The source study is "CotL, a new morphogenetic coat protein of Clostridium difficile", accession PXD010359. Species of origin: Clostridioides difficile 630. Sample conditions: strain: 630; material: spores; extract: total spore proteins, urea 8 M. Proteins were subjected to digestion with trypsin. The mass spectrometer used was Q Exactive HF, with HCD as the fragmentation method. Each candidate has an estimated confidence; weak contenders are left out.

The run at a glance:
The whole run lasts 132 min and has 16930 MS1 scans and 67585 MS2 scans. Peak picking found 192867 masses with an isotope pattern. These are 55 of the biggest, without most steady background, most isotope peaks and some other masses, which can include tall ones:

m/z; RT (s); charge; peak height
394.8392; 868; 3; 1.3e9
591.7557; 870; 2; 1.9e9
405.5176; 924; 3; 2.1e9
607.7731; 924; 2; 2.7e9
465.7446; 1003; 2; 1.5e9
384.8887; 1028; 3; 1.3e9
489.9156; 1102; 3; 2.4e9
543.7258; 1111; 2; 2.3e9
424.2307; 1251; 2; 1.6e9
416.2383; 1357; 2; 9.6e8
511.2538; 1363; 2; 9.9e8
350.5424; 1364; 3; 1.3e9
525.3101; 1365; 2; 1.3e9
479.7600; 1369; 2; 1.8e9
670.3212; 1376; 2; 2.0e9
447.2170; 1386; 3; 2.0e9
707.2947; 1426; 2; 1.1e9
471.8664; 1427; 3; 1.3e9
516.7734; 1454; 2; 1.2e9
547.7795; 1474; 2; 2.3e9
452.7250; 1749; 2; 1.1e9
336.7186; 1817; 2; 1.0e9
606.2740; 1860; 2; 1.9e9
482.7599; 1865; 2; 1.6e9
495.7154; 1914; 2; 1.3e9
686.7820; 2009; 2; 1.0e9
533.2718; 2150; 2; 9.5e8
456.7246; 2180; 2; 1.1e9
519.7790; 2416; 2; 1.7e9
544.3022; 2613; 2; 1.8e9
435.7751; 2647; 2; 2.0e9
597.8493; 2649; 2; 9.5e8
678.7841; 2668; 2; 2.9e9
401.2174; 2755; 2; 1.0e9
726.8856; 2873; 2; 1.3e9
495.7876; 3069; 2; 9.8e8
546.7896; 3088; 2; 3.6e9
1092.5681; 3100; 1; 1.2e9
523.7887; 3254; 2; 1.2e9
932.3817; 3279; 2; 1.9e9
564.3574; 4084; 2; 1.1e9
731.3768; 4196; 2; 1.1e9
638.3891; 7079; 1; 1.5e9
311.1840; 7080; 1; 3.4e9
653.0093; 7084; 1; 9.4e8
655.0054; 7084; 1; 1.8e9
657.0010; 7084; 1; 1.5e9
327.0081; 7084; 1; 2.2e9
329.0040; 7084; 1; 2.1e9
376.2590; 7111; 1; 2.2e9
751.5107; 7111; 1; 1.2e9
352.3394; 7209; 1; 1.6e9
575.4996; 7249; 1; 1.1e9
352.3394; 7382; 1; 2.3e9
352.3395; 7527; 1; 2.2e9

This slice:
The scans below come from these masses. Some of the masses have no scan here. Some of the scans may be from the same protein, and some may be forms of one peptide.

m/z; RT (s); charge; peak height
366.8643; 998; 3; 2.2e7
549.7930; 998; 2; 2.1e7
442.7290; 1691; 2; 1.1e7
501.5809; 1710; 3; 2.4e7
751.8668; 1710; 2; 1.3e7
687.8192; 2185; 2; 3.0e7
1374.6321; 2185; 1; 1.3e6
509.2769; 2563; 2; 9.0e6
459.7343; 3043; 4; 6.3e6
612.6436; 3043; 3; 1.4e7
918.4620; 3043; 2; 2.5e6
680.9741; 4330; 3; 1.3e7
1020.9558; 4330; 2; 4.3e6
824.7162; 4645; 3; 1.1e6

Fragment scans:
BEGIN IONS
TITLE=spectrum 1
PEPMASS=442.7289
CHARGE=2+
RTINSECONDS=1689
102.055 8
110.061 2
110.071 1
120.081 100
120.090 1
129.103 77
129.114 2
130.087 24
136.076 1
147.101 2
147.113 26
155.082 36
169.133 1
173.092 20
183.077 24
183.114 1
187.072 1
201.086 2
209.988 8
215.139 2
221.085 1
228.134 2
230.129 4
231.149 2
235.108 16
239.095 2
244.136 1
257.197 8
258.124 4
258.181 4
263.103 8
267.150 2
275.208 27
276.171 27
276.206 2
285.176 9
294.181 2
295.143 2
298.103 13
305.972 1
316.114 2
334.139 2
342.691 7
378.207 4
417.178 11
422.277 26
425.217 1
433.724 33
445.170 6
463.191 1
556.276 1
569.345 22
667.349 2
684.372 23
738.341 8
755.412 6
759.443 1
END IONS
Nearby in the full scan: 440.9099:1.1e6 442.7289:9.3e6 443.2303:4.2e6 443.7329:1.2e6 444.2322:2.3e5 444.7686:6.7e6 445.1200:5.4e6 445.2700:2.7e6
Assignments: [(120.081, "immonium F"), (129.103, "y(1)-18"), (433.724, "parent-18^2"), (276.171, "internal FK"), (275.208, "y(2)"), (422.277, "y(3)"), (147.113, "y(1)"), (183.077, "b(2)-18"), (130.087, "y(1)-17"), (684.372, "y(5)"), (569.345, "y(4)"), (173.092, "a(2)"), (235.108, "internal DF-28"), (298.103, "b(3)-18"), (285.176, "y(4)^2"), (257.197, "y(2)-18"), (263.103, "internal DF"), (102.055, "a(1)"), (738.341, "b(6)"), (342.691, "y(5)^2"), (445.170, "b(4)-18"), (755.412, "y(6)"), (258.181, "y(2)-17"), (378.207, "y(6)^2"), (267.150, "internal FF-28"), (334.139, "internal ADF"), (201.086, "b(2)"), (295.143, "internal FF"), (316.114, "b(3)"), (667.349, "y(5)-17"), (187.072, "internal AD")]
ID: EADFFKK (0.99)

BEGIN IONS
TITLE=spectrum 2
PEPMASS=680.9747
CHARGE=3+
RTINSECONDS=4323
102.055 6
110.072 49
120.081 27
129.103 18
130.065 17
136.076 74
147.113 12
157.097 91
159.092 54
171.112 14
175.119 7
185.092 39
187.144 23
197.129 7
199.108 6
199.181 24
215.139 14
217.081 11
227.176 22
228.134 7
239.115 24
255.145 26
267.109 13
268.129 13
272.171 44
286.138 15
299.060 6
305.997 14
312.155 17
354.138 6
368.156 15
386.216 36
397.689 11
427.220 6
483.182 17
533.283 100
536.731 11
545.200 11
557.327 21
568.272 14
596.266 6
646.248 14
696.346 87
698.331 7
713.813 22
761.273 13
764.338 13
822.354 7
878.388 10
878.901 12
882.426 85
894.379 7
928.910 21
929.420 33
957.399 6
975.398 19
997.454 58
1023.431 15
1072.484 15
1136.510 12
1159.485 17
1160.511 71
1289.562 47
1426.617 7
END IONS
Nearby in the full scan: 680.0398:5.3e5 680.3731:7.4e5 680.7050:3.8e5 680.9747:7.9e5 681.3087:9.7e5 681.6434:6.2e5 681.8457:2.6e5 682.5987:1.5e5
Assignments: [(533.283, "y(4)"), (157.097, "a(2)"), (696.346, "y(5)"), (882.426, "y(6)"), (136.076, "immonium Y"), (1160.511, "y(8)"), (997.454, "y(7)"), (159.092, "immonium W"), (110.072, "immonium H"), (1289.562, "y(9)"), (272.171, "y(2)"), (185.092, "b(2)"), (386.216, "y(3)"), (929.420, "y(14)^2 iso1"), (120.081, "immonium F"), (255.145, "y(2)-17"), (239.115, "internal TH"), (187.144, "internal TL-28"), (713.813, "y(10)^2"), (928.910, "y(14)^2"), (483.182, "internal DTHE"), (1159.485, "b(10)"), (286.138, "b(3)"), (368.156, "internal THE"), (215.139, "internal TL"), (171.112, "internal PT-28"), (268.129, "b(3)-18"), (764.338, "y(11)^2"), (267.109, "internal HE"), (217.081, "internal DT"), (545.200, "internal HEYD"), (878.388, "y(13)^2"), (175.119, "y(1)"), (1426.617, "y(10)"), (197.129, "internal TL-18"), (354.138, "internal DTH"), (199.108, "internal PT"), (427.220, "internal PTLD"), (102.055, "immonium E")]
ID: SPTLDTHEYDWYFNPR (0.99)

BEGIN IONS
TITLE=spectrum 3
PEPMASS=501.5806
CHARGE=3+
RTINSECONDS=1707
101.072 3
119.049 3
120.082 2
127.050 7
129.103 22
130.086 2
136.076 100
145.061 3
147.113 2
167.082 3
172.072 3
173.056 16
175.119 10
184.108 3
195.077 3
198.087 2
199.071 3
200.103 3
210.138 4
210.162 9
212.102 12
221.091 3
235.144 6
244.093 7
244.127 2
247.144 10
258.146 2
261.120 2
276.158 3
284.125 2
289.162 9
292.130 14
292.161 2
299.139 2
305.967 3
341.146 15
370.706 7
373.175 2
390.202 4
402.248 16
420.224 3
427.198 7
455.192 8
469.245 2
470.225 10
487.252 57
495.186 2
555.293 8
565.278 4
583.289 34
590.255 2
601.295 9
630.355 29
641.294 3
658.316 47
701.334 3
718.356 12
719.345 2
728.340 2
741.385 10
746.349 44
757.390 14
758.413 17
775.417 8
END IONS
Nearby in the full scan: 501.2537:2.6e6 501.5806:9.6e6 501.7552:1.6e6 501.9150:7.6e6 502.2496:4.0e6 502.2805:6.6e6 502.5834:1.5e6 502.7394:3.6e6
Assignments: [(136.076, "immonium Y"), (487.252, "y(4)"), (658.316, "y(6)"), (746.349, "b(6)"), (583.289, "b(5)"), (129.103, "y(1)-18"), (341.146, "internal PNE"), (292.130, "internal YGA"), (757.390, "y(7)"), (212.102, "internal NP"), (718.356, "a(6)"), (470.225, "y(4)-17"), (601.295, "y(5)"), (455.192, "internal YGAY"), (555.293, "a(5)"), (244.093, "internal NE"), (565.278, "b(5)-18"), (390.202, "y(3)"), (172.072, "internal GN"), (221.091, "internal YG"), (420.224, "b(4)"), (641.294, "y(6)-17"), (276.158, "y(2)"), (184.108, "internal NP-28"), (728.340, "b(6)-18"), (469.245, "y(4)-18"), (244.127, "y(4)^2"), (258.146, "y(2)-18"), (147.113, "y(1)"), (373.175, "y(3)-17"), (292.161, "b(2)"), (130.086, "y(1)-17")]
ID: KYGAYYVGNPNEK (0.99)

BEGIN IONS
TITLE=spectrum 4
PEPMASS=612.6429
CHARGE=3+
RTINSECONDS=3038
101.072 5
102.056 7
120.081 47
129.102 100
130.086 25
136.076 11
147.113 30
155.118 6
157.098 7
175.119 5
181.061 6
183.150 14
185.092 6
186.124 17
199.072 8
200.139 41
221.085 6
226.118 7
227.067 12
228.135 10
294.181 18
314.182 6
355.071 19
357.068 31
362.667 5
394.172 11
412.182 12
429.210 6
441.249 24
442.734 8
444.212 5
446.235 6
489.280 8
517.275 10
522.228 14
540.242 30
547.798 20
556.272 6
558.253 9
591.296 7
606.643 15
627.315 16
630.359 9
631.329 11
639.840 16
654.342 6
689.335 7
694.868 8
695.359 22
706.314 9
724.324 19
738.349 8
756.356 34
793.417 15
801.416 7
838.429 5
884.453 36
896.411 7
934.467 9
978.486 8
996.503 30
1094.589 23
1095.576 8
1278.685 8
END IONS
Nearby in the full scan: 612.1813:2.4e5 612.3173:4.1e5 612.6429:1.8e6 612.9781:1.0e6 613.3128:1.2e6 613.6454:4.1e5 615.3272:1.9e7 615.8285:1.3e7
Assignments: [(129.102, "y(1)-18"), (120.081, "immonium F"), (884.453, "y(7)"), (756.356, "y(6)"), (540.242, "b(5)-18"), (147.113, "y(1)"), (130.086, "y(1)-17"), (441.249, "y(3)"), (1094.589, "y(9)"), (695.359, "y(12)-17^2"), (547.798, "y(9)^2"), (724.324, "b(7)-18"), (294.181, "y(2)"), (186.124, "internal GK"), (639.840, "y(11)^2"), (627.315, "y(5)"), (606.643, "parent-18^3"), (412.182, "b(4)-18"), (227.067, "b(2)-18"), (631.329, "y(11)-17^2"), (934.467, "b(9)-18"), (558.253, "b(5)"), (442.734, "y(7)^2"), (694.868, "y(12)-18^2"), (1278.685, "y(11)"), (738.349, "y(6)-18"), (102.056, "a(1)"), (226.118, "internal QP"), (689.335, "b(13)-18^2"), (157.098, "internal PS-28"), (429.210, "internal DGKQ"), (556.272, "y(4)"), (654.342, "internal PIKEAD"), (185.092, "internal PS"), (314.182, "internal GKQ"), (444.212, "internal KEAD"), (101.072, "immonium Q"), (362.667, "b(7)-18^2")]
ID: EDGKQPSPIKEADFFK (0.99)

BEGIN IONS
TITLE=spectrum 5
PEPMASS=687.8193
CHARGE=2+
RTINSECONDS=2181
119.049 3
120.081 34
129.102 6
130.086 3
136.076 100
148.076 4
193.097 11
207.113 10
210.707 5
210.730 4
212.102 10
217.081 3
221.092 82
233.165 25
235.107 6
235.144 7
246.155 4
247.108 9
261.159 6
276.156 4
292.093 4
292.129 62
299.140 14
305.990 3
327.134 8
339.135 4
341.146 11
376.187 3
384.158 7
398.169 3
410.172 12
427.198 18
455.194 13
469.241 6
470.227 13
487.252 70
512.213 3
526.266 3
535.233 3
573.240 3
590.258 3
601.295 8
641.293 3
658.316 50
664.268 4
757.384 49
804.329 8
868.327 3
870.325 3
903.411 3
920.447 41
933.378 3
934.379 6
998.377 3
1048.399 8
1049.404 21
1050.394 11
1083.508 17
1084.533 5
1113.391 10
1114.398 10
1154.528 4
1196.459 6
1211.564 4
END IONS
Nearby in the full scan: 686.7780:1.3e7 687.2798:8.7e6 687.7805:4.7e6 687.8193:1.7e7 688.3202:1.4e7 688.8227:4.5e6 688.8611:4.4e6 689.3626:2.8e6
Compared with scan 3, this peptide measures about 128.10 Da lighter. Shared peaks include that scan's y(2), y(4), y(5), y(6) and y(7). Shifted by that mass: scan 3's b(4) to 292.129 (b(3) here), b(5) to 455.194 (b(4) here).
Assignments: [(136.076, "immonium Y"), (221.092, "b(2)"), (487.252, "y(4)"), (292.129, "b(3)"), (658.316, "y(6)"), (757.384, "y(7)"), (920.447, "y(8)"), (427.198, "a(4)"), (1083.508, "y(9)"), (299.140, "internal YY-28"), (470.227, "y(4)-17"), (455.194, "b(4)"), (341.146, "internal PNE"), (193.097, "a(2)"), (207.113, "internal AY-28"), (212.102, "internal NP"), (601.295, "y(5)"), (327.134, "internal YY"), (469.241, "y(4)-18"), (129.102, "y(1)-18"), (235.107, "internal AY"), (1211.564, "y(11)"), (276.156, "y(2)"), (398.169, "internal AYY"), (641.293, "y(6)-17"), (130.086, "y(1)-17")]
ID: YGAYYVGNPNEK (0.99)
Looks chimeric with: LFDEGM[Oxidation]EC[Carbamidomethyl]EAR (2+, m/z 686.78): y(2) 246.155, b(2) 261.159, b(3) 376.187, y(4) 535.233, y(5) 664.268, y(7) 868.327

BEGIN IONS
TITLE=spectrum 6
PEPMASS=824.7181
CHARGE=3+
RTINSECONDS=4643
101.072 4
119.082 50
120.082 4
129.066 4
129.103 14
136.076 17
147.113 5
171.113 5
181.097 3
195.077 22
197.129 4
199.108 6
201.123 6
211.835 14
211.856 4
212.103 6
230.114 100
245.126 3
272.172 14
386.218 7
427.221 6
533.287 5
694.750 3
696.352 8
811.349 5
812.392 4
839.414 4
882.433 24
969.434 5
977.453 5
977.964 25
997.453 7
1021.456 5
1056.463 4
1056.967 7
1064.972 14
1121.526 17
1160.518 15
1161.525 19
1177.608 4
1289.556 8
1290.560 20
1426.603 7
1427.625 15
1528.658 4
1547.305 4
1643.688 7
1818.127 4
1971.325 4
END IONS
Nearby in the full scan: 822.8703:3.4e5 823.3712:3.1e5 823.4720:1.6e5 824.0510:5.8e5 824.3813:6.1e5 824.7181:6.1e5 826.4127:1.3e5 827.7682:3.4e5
Assignments: [(230.114, "b(2)"), (977.964, "y(15)^2 iso1"), (882.433, "y(6)"), (1290.560, "y(9) iso1"), (1161.525, "y(8) iso1"), (136.076, "immonium Y"), (1160.518, "y(8)"), (272.172, "y(2)"), (696.352, "y(5)"), (1289.556, "y(9)"), (997.453, "y(7)"), (386.218, "y(3)"), (1426.603, "y(10)"), (201.123, "internal IS"), (212.103, "b(2)-18"), (427.221, "internal PTLD"), (199.108, "internal PT"), (977.453, "y(15)^2"), (533.287, "y(4)"), (969.434, "b(16)^2"), (171.113, "internal PT-28"), (101.072, "immonium Q"), (120.082, "immonium F"), (181.097, "internal PT-18")]
ID: TQISSPTLDTHEYDWYFNPR selected as M+2 (0.99)

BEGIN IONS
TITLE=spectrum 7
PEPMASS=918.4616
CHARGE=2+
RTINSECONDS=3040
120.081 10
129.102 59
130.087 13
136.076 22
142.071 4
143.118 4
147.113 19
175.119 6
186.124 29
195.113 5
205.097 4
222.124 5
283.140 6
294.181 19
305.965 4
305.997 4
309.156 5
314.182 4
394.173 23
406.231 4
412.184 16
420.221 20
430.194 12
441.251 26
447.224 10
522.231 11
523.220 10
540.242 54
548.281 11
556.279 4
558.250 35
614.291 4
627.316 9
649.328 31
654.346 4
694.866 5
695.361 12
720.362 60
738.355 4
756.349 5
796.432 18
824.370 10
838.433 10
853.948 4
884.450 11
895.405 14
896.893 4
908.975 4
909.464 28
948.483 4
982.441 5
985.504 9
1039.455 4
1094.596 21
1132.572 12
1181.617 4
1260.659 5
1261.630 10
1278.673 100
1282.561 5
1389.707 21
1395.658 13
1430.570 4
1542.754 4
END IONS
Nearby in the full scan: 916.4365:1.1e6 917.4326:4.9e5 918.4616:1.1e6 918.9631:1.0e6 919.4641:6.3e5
Same neutral mass as scan 4, at another charge and at about the same time. Shared peaks include that scan's y(2), y(3), y(4), y(5), y(6), y(7), y(9) and y(11).
Assignments: [(1278.673, "y(11)"), (129.102, "y(1)-18"), (540.242, "b(5)-18"), (558.250, "b(5)"), (186.124, "internal GK"), (909.464, "parent-18^2"), (441.251, "y(3)"), (1389.707, "y(12)-17"), (1094.596, "y(9)"), (147.113, "y(1)"), (294.181, "y(2)"), (796.432, "y(14)^2"), (412.184, "b(4)-18"), (130.087, "y(1)-17"), (1395.658, "b(13)"), (695.361, "y(12)-17^2"), (430.194, "b(4)"), (884.450, "y(7)"), (120.081, "immonium F"), (1261.630, "y(11)-17"), (627.316, "y(5)"), (694.866, "y(12)-18^2"), (1260.659, "y(11)-18"), (756.349, "y(6)"), (314.182, "internal GKQ"), (1542.754, "b(14)"), (1181.617, "y(10)"), (556.279, "y(4)"), (738.355, "y(6)-18"), (853.948, "y(15)^2"), (654.346, "internal PIKEAD")]
ID: EDGKQPSPIKEADFFK (0.99)

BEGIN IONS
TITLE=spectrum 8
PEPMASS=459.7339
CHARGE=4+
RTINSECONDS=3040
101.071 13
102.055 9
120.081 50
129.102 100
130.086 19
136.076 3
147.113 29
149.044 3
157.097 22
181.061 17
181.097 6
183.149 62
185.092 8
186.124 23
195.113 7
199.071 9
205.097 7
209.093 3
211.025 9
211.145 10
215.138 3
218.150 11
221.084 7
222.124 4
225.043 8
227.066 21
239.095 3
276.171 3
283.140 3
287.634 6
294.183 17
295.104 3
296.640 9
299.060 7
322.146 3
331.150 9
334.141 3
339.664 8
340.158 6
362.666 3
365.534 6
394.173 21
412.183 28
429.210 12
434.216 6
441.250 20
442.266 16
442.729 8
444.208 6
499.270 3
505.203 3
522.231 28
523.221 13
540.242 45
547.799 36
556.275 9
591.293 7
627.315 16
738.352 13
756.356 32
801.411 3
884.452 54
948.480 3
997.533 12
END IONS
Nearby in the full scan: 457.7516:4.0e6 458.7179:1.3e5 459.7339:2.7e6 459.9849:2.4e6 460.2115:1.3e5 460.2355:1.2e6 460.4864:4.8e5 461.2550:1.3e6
Same neutral mass as scan 4, at another charge and at about the same time. The peaks in common include that scan's y(2), y(3), y(4), y(5), y(6), y(7), y(7)^2 and y(9)^2.
Assignments: [(129.102, "y(1)-18"), (183.149, "internal PI-28"), (884.452, "y(7)"), (120.081, "immonium F"), (540.242, "b(5)-18"), (547.799, "y(9)^2"), (756.356, "y(6)"), (147.113, "y(1)"), (412.183, "b(4)-18"), (186.124, "internal GK"), (157.097, "internal PS-28"), (227.066, "b(2)-18"), (441.250, "y(3)"), (130.086, "y(1)-17"), (294.183, "y(2)"), (442.266, "internal IKEA"), (627.315, "y(5)"), (738.352, "y(6)-18"), (101.071, "immonium Q"), (997.533, "y(8)"), (429.210, "internal DGKQ"), (211.145, "internal PI"), (102.055, "a(1)"), (556.275, "y(4)"), (185.092, "internal PS"), (442.729, "y(7)^2"), (434.216, "y(7)-17^2"), (444.208, "internal KEAD"), (365.534, "y(9)^3"), (499.270, "y(8)^2"), (362.666, "b(7)-18^2"), (276.171, "y(2)-18"), (334.141, "internal ADF")]
ID: EDGKQPSPIKEADFFK (0.99)

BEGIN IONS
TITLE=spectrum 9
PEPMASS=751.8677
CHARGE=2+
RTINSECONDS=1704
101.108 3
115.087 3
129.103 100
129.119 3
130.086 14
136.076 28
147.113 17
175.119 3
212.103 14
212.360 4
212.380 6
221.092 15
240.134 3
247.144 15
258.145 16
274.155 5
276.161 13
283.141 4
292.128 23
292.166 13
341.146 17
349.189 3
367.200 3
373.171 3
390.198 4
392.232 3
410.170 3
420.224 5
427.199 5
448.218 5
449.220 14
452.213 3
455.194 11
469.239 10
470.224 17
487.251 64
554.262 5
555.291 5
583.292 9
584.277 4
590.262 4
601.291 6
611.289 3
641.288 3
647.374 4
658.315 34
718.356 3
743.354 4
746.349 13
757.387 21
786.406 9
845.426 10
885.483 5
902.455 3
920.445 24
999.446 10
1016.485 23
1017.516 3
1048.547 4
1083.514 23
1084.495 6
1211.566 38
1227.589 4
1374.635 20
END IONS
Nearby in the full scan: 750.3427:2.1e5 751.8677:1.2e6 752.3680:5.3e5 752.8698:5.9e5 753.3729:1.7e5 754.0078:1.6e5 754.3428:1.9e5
Same neutral mass as scan 3, at another charge and at about the same time. Recurring here: that scan's b(6), y(1), y(2), y(3), y(4), y(5), y(6) and y(7).
Assignments: [(129.103, "y(1)-18"), (487.251, "y(4)"), (1211.566, "y(11)"), (658.315, "y(6)"), (136.076, "immonium Y"), (920.445, "y(8)"), (1083.514, "y(9)"), (292.128, "internal YGA"), (1016.485, "b(9)"), (757.387, "y(7)"), (1374.635, "y(12)"), (147.113, "y(1)"), (341.146, "internal PNE"), (470.224, "y(4)-17"), (258.145, "y(2)-18"), (221.092, "internal YG"), (130.086, "y(1)-17"), (212.103, "internal NP"), (276.161, "y(2)"), (746.349, "b(6)"), (292.166, "b(2)"), (455.194, "internal YGAY"), (469.239, "y(4)-18"), (845.426, "b(7)"), (999.446, "b(9)-17"), (583.292, "b(5)"), (601.291, "y(5)"), (274.155, "b(2)-18"), (420.224, "b(4)"), (555.291, "a(5)"), (390.198, "y(3)"), (584.277, "y(5)-17"), (1227.589, "b(11)"), (743.354, "parent-17^2"), (718.356, "a(6)"), (101.108, "a(1)"), (902.455, "b(8)"), (392.232, "a(4)"), (349.189, "b(3)"), (373.171, "y(3)-17"), (641.288, "y(6)-17"), (452.213, "y(8)-17^2")]
ID: KYGAYYVGNPNEK (0.99)

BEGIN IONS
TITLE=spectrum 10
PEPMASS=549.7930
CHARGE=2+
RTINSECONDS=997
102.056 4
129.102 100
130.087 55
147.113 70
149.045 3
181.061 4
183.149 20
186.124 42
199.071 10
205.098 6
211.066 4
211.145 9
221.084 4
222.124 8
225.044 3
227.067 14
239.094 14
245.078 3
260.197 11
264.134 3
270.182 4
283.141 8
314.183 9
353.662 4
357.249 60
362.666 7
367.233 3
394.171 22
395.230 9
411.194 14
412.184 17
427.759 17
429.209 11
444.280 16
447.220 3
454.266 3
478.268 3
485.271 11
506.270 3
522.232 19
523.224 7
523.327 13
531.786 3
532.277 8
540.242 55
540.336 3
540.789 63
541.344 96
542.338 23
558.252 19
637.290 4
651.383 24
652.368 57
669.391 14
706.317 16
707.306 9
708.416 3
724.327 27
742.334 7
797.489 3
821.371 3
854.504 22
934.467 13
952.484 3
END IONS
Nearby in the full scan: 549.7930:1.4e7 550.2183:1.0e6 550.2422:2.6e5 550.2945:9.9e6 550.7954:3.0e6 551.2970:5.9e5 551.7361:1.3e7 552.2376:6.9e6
Against scan 4, this peptide measures about 737.34 Da lighter. The peaks in common include scan 4's b(5) and y(1). Shifted by that mass: that scan's y(9) to 357.249 (y(3) here).
Assignments: [(129.102, "y(1)-18"), (147.113, "y(1)"), (540.789, "parent-18^2"), (357.249, "y(3)"), (652.368, "y(6)-17"), (540.242, "b(5)-18"), (130.087, "y(1)-17"), (186.124, "internal GK"), (724.327, "b(7)-18"), (651.383, "y(6)-18"), (854.504, "y(8)"), (183.149, "internal PI-28"), (558.252, "b(5)"), (412.184, "b(4)-18"), (427.759, "y(8)^2"), (444.280, "y(4)"), (411.194, "b(8)-18^2"), (227.067, "b(2)-18"), (669.391, "y(6)"), (523.327, "y(5)-18"), (934.467, "b(9)-18"), (485.271, "y(9)^2"), (260.197, "y(2)"), (429.209, "internal DGKQ"), (395.230, "internal PSPI"), (211.145, "internal PI"), (314.183, "internal GKQ"), (362.666, "b(7)-18^2"), (742.334, "b(7)"), (637.290, "b(6)-18"), (102.056, "a(1)"), (952.484, "b(9)"), (245.078, "b(2)"), (797.489, "y(7)"), (821.371, "b(8)-18")]
ID: EDGKQPSPIK (0.99)

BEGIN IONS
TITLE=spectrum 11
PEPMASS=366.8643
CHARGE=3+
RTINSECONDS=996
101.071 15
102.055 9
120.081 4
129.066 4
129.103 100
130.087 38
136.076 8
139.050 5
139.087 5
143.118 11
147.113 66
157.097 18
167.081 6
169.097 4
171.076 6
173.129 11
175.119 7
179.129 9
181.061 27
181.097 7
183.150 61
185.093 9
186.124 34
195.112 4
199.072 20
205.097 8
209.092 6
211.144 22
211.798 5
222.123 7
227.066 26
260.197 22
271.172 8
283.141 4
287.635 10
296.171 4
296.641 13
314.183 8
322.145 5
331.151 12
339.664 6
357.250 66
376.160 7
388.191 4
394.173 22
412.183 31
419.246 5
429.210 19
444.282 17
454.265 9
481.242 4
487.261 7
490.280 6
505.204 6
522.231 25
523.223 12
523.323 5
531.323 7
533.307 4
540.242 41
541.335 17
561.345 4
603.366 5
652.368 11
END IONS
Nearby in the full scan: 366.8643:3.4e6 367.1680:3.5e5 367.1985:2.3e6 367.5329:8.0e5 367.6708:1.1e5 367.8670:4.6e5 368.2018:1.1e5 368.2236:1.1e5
The same neutral mass as scan 10, at another charge and at about the same time. Recurring here: that scan's y(1), y(2), y(3) and y(4).
Assignments: [(129.103, "y(1)-18"), (357.250, "y(3)"), (147.113, "y(1)"), (540.242, "b(5)-18"), (130.087, "y(1)-17"), (412.183, "b(4)-18"), (227.066, "b(2)-18"), (260.197, "y(2)"), (429.210, "internal DGKQ"), (444.282, "y(4)"), (541.335, "y(5)"), (101.071, "immonium Q"), (652.368, "y(6)-17"), (102.055, "a(1)"), (179.129, "y(3)^2"), (271.172, "y(5)^2"), (314.183, "internal GKQ"), (419.246, "y(8)-17^2"), (523.323, "y(5)-18")]
ID: EDGKQPSPIK (0.99)

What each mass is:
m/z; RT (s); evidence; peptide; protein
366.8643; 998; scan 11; EDGKQPSPIK; Delta-lactam-biosynthetic de-N-acteylase (Q18BV2)
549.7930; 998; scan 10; EDGKQPSPIK; Delta-lactam-biosynthetic de-N-acteylase (Q18BV2)
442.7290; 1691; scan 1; EADFFKK; Delta-lactam-biosynthetic de-N-acteylase (Q18BV2)
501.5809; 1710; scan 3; KYGAYYVGNPNEK; Delta-lactam-biosynthetic de-N-acteylase (Q18BV2)
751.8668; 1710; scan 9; KYGAYYVGNPNEK; Delta-lactam-biosynthetic de-N-acteylase (Q18BV2)
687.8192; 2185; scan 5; YGAYYVGNPNEK; Delta-lactam-biosynthetic de-N-acteylase (Q18BV2)
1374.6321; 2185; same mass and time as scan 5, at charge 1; YGAYYVGNPNEK; Delta-lactam-biosynthetic de-N-acteylase (Q18BV2)
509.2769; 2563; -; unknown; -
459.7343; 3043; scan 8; EDGKQPSPIKEADFFK; Delta-lactam-biosynthetic de-N-acteylase (Q18BV2)
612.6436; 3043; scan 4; EDGKQPSPIKEADFFK; Delta-lactam-biosynthetic de-N-acteylase (Q18BV2)
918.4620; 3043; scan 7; EDGKQPSPIKEADFFK; Delta-lactam-biosynthetic de-N-acteylase (Q18BV2)
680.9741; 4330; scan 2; SPTLDTHEYDWYFNPR; Delta-lactam-biosynthetic de-N-acteylase (Q18BV2)
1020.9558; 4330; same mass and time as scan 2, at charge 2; SPTLDTHEYDWYFNPR; Delta-lactam-biosynthetic de-N-acteylase (Q18BV2)
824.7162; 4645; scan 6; TQISSPTLDTHEYDWYFNPR selected as M+2; Delta-lactam-biosynthetic de-N-acteylase (Q18BV2)

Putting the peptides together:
- Scans 1, 2, 3, 4, 5, 6, 7, 8, 9, 10 and 11: 7 peptides of Delta-lactam-biosynthetic de-N-acteylase (CD630_14300, Q18BV2). These scans cover residues 35-83 of its 274 residues.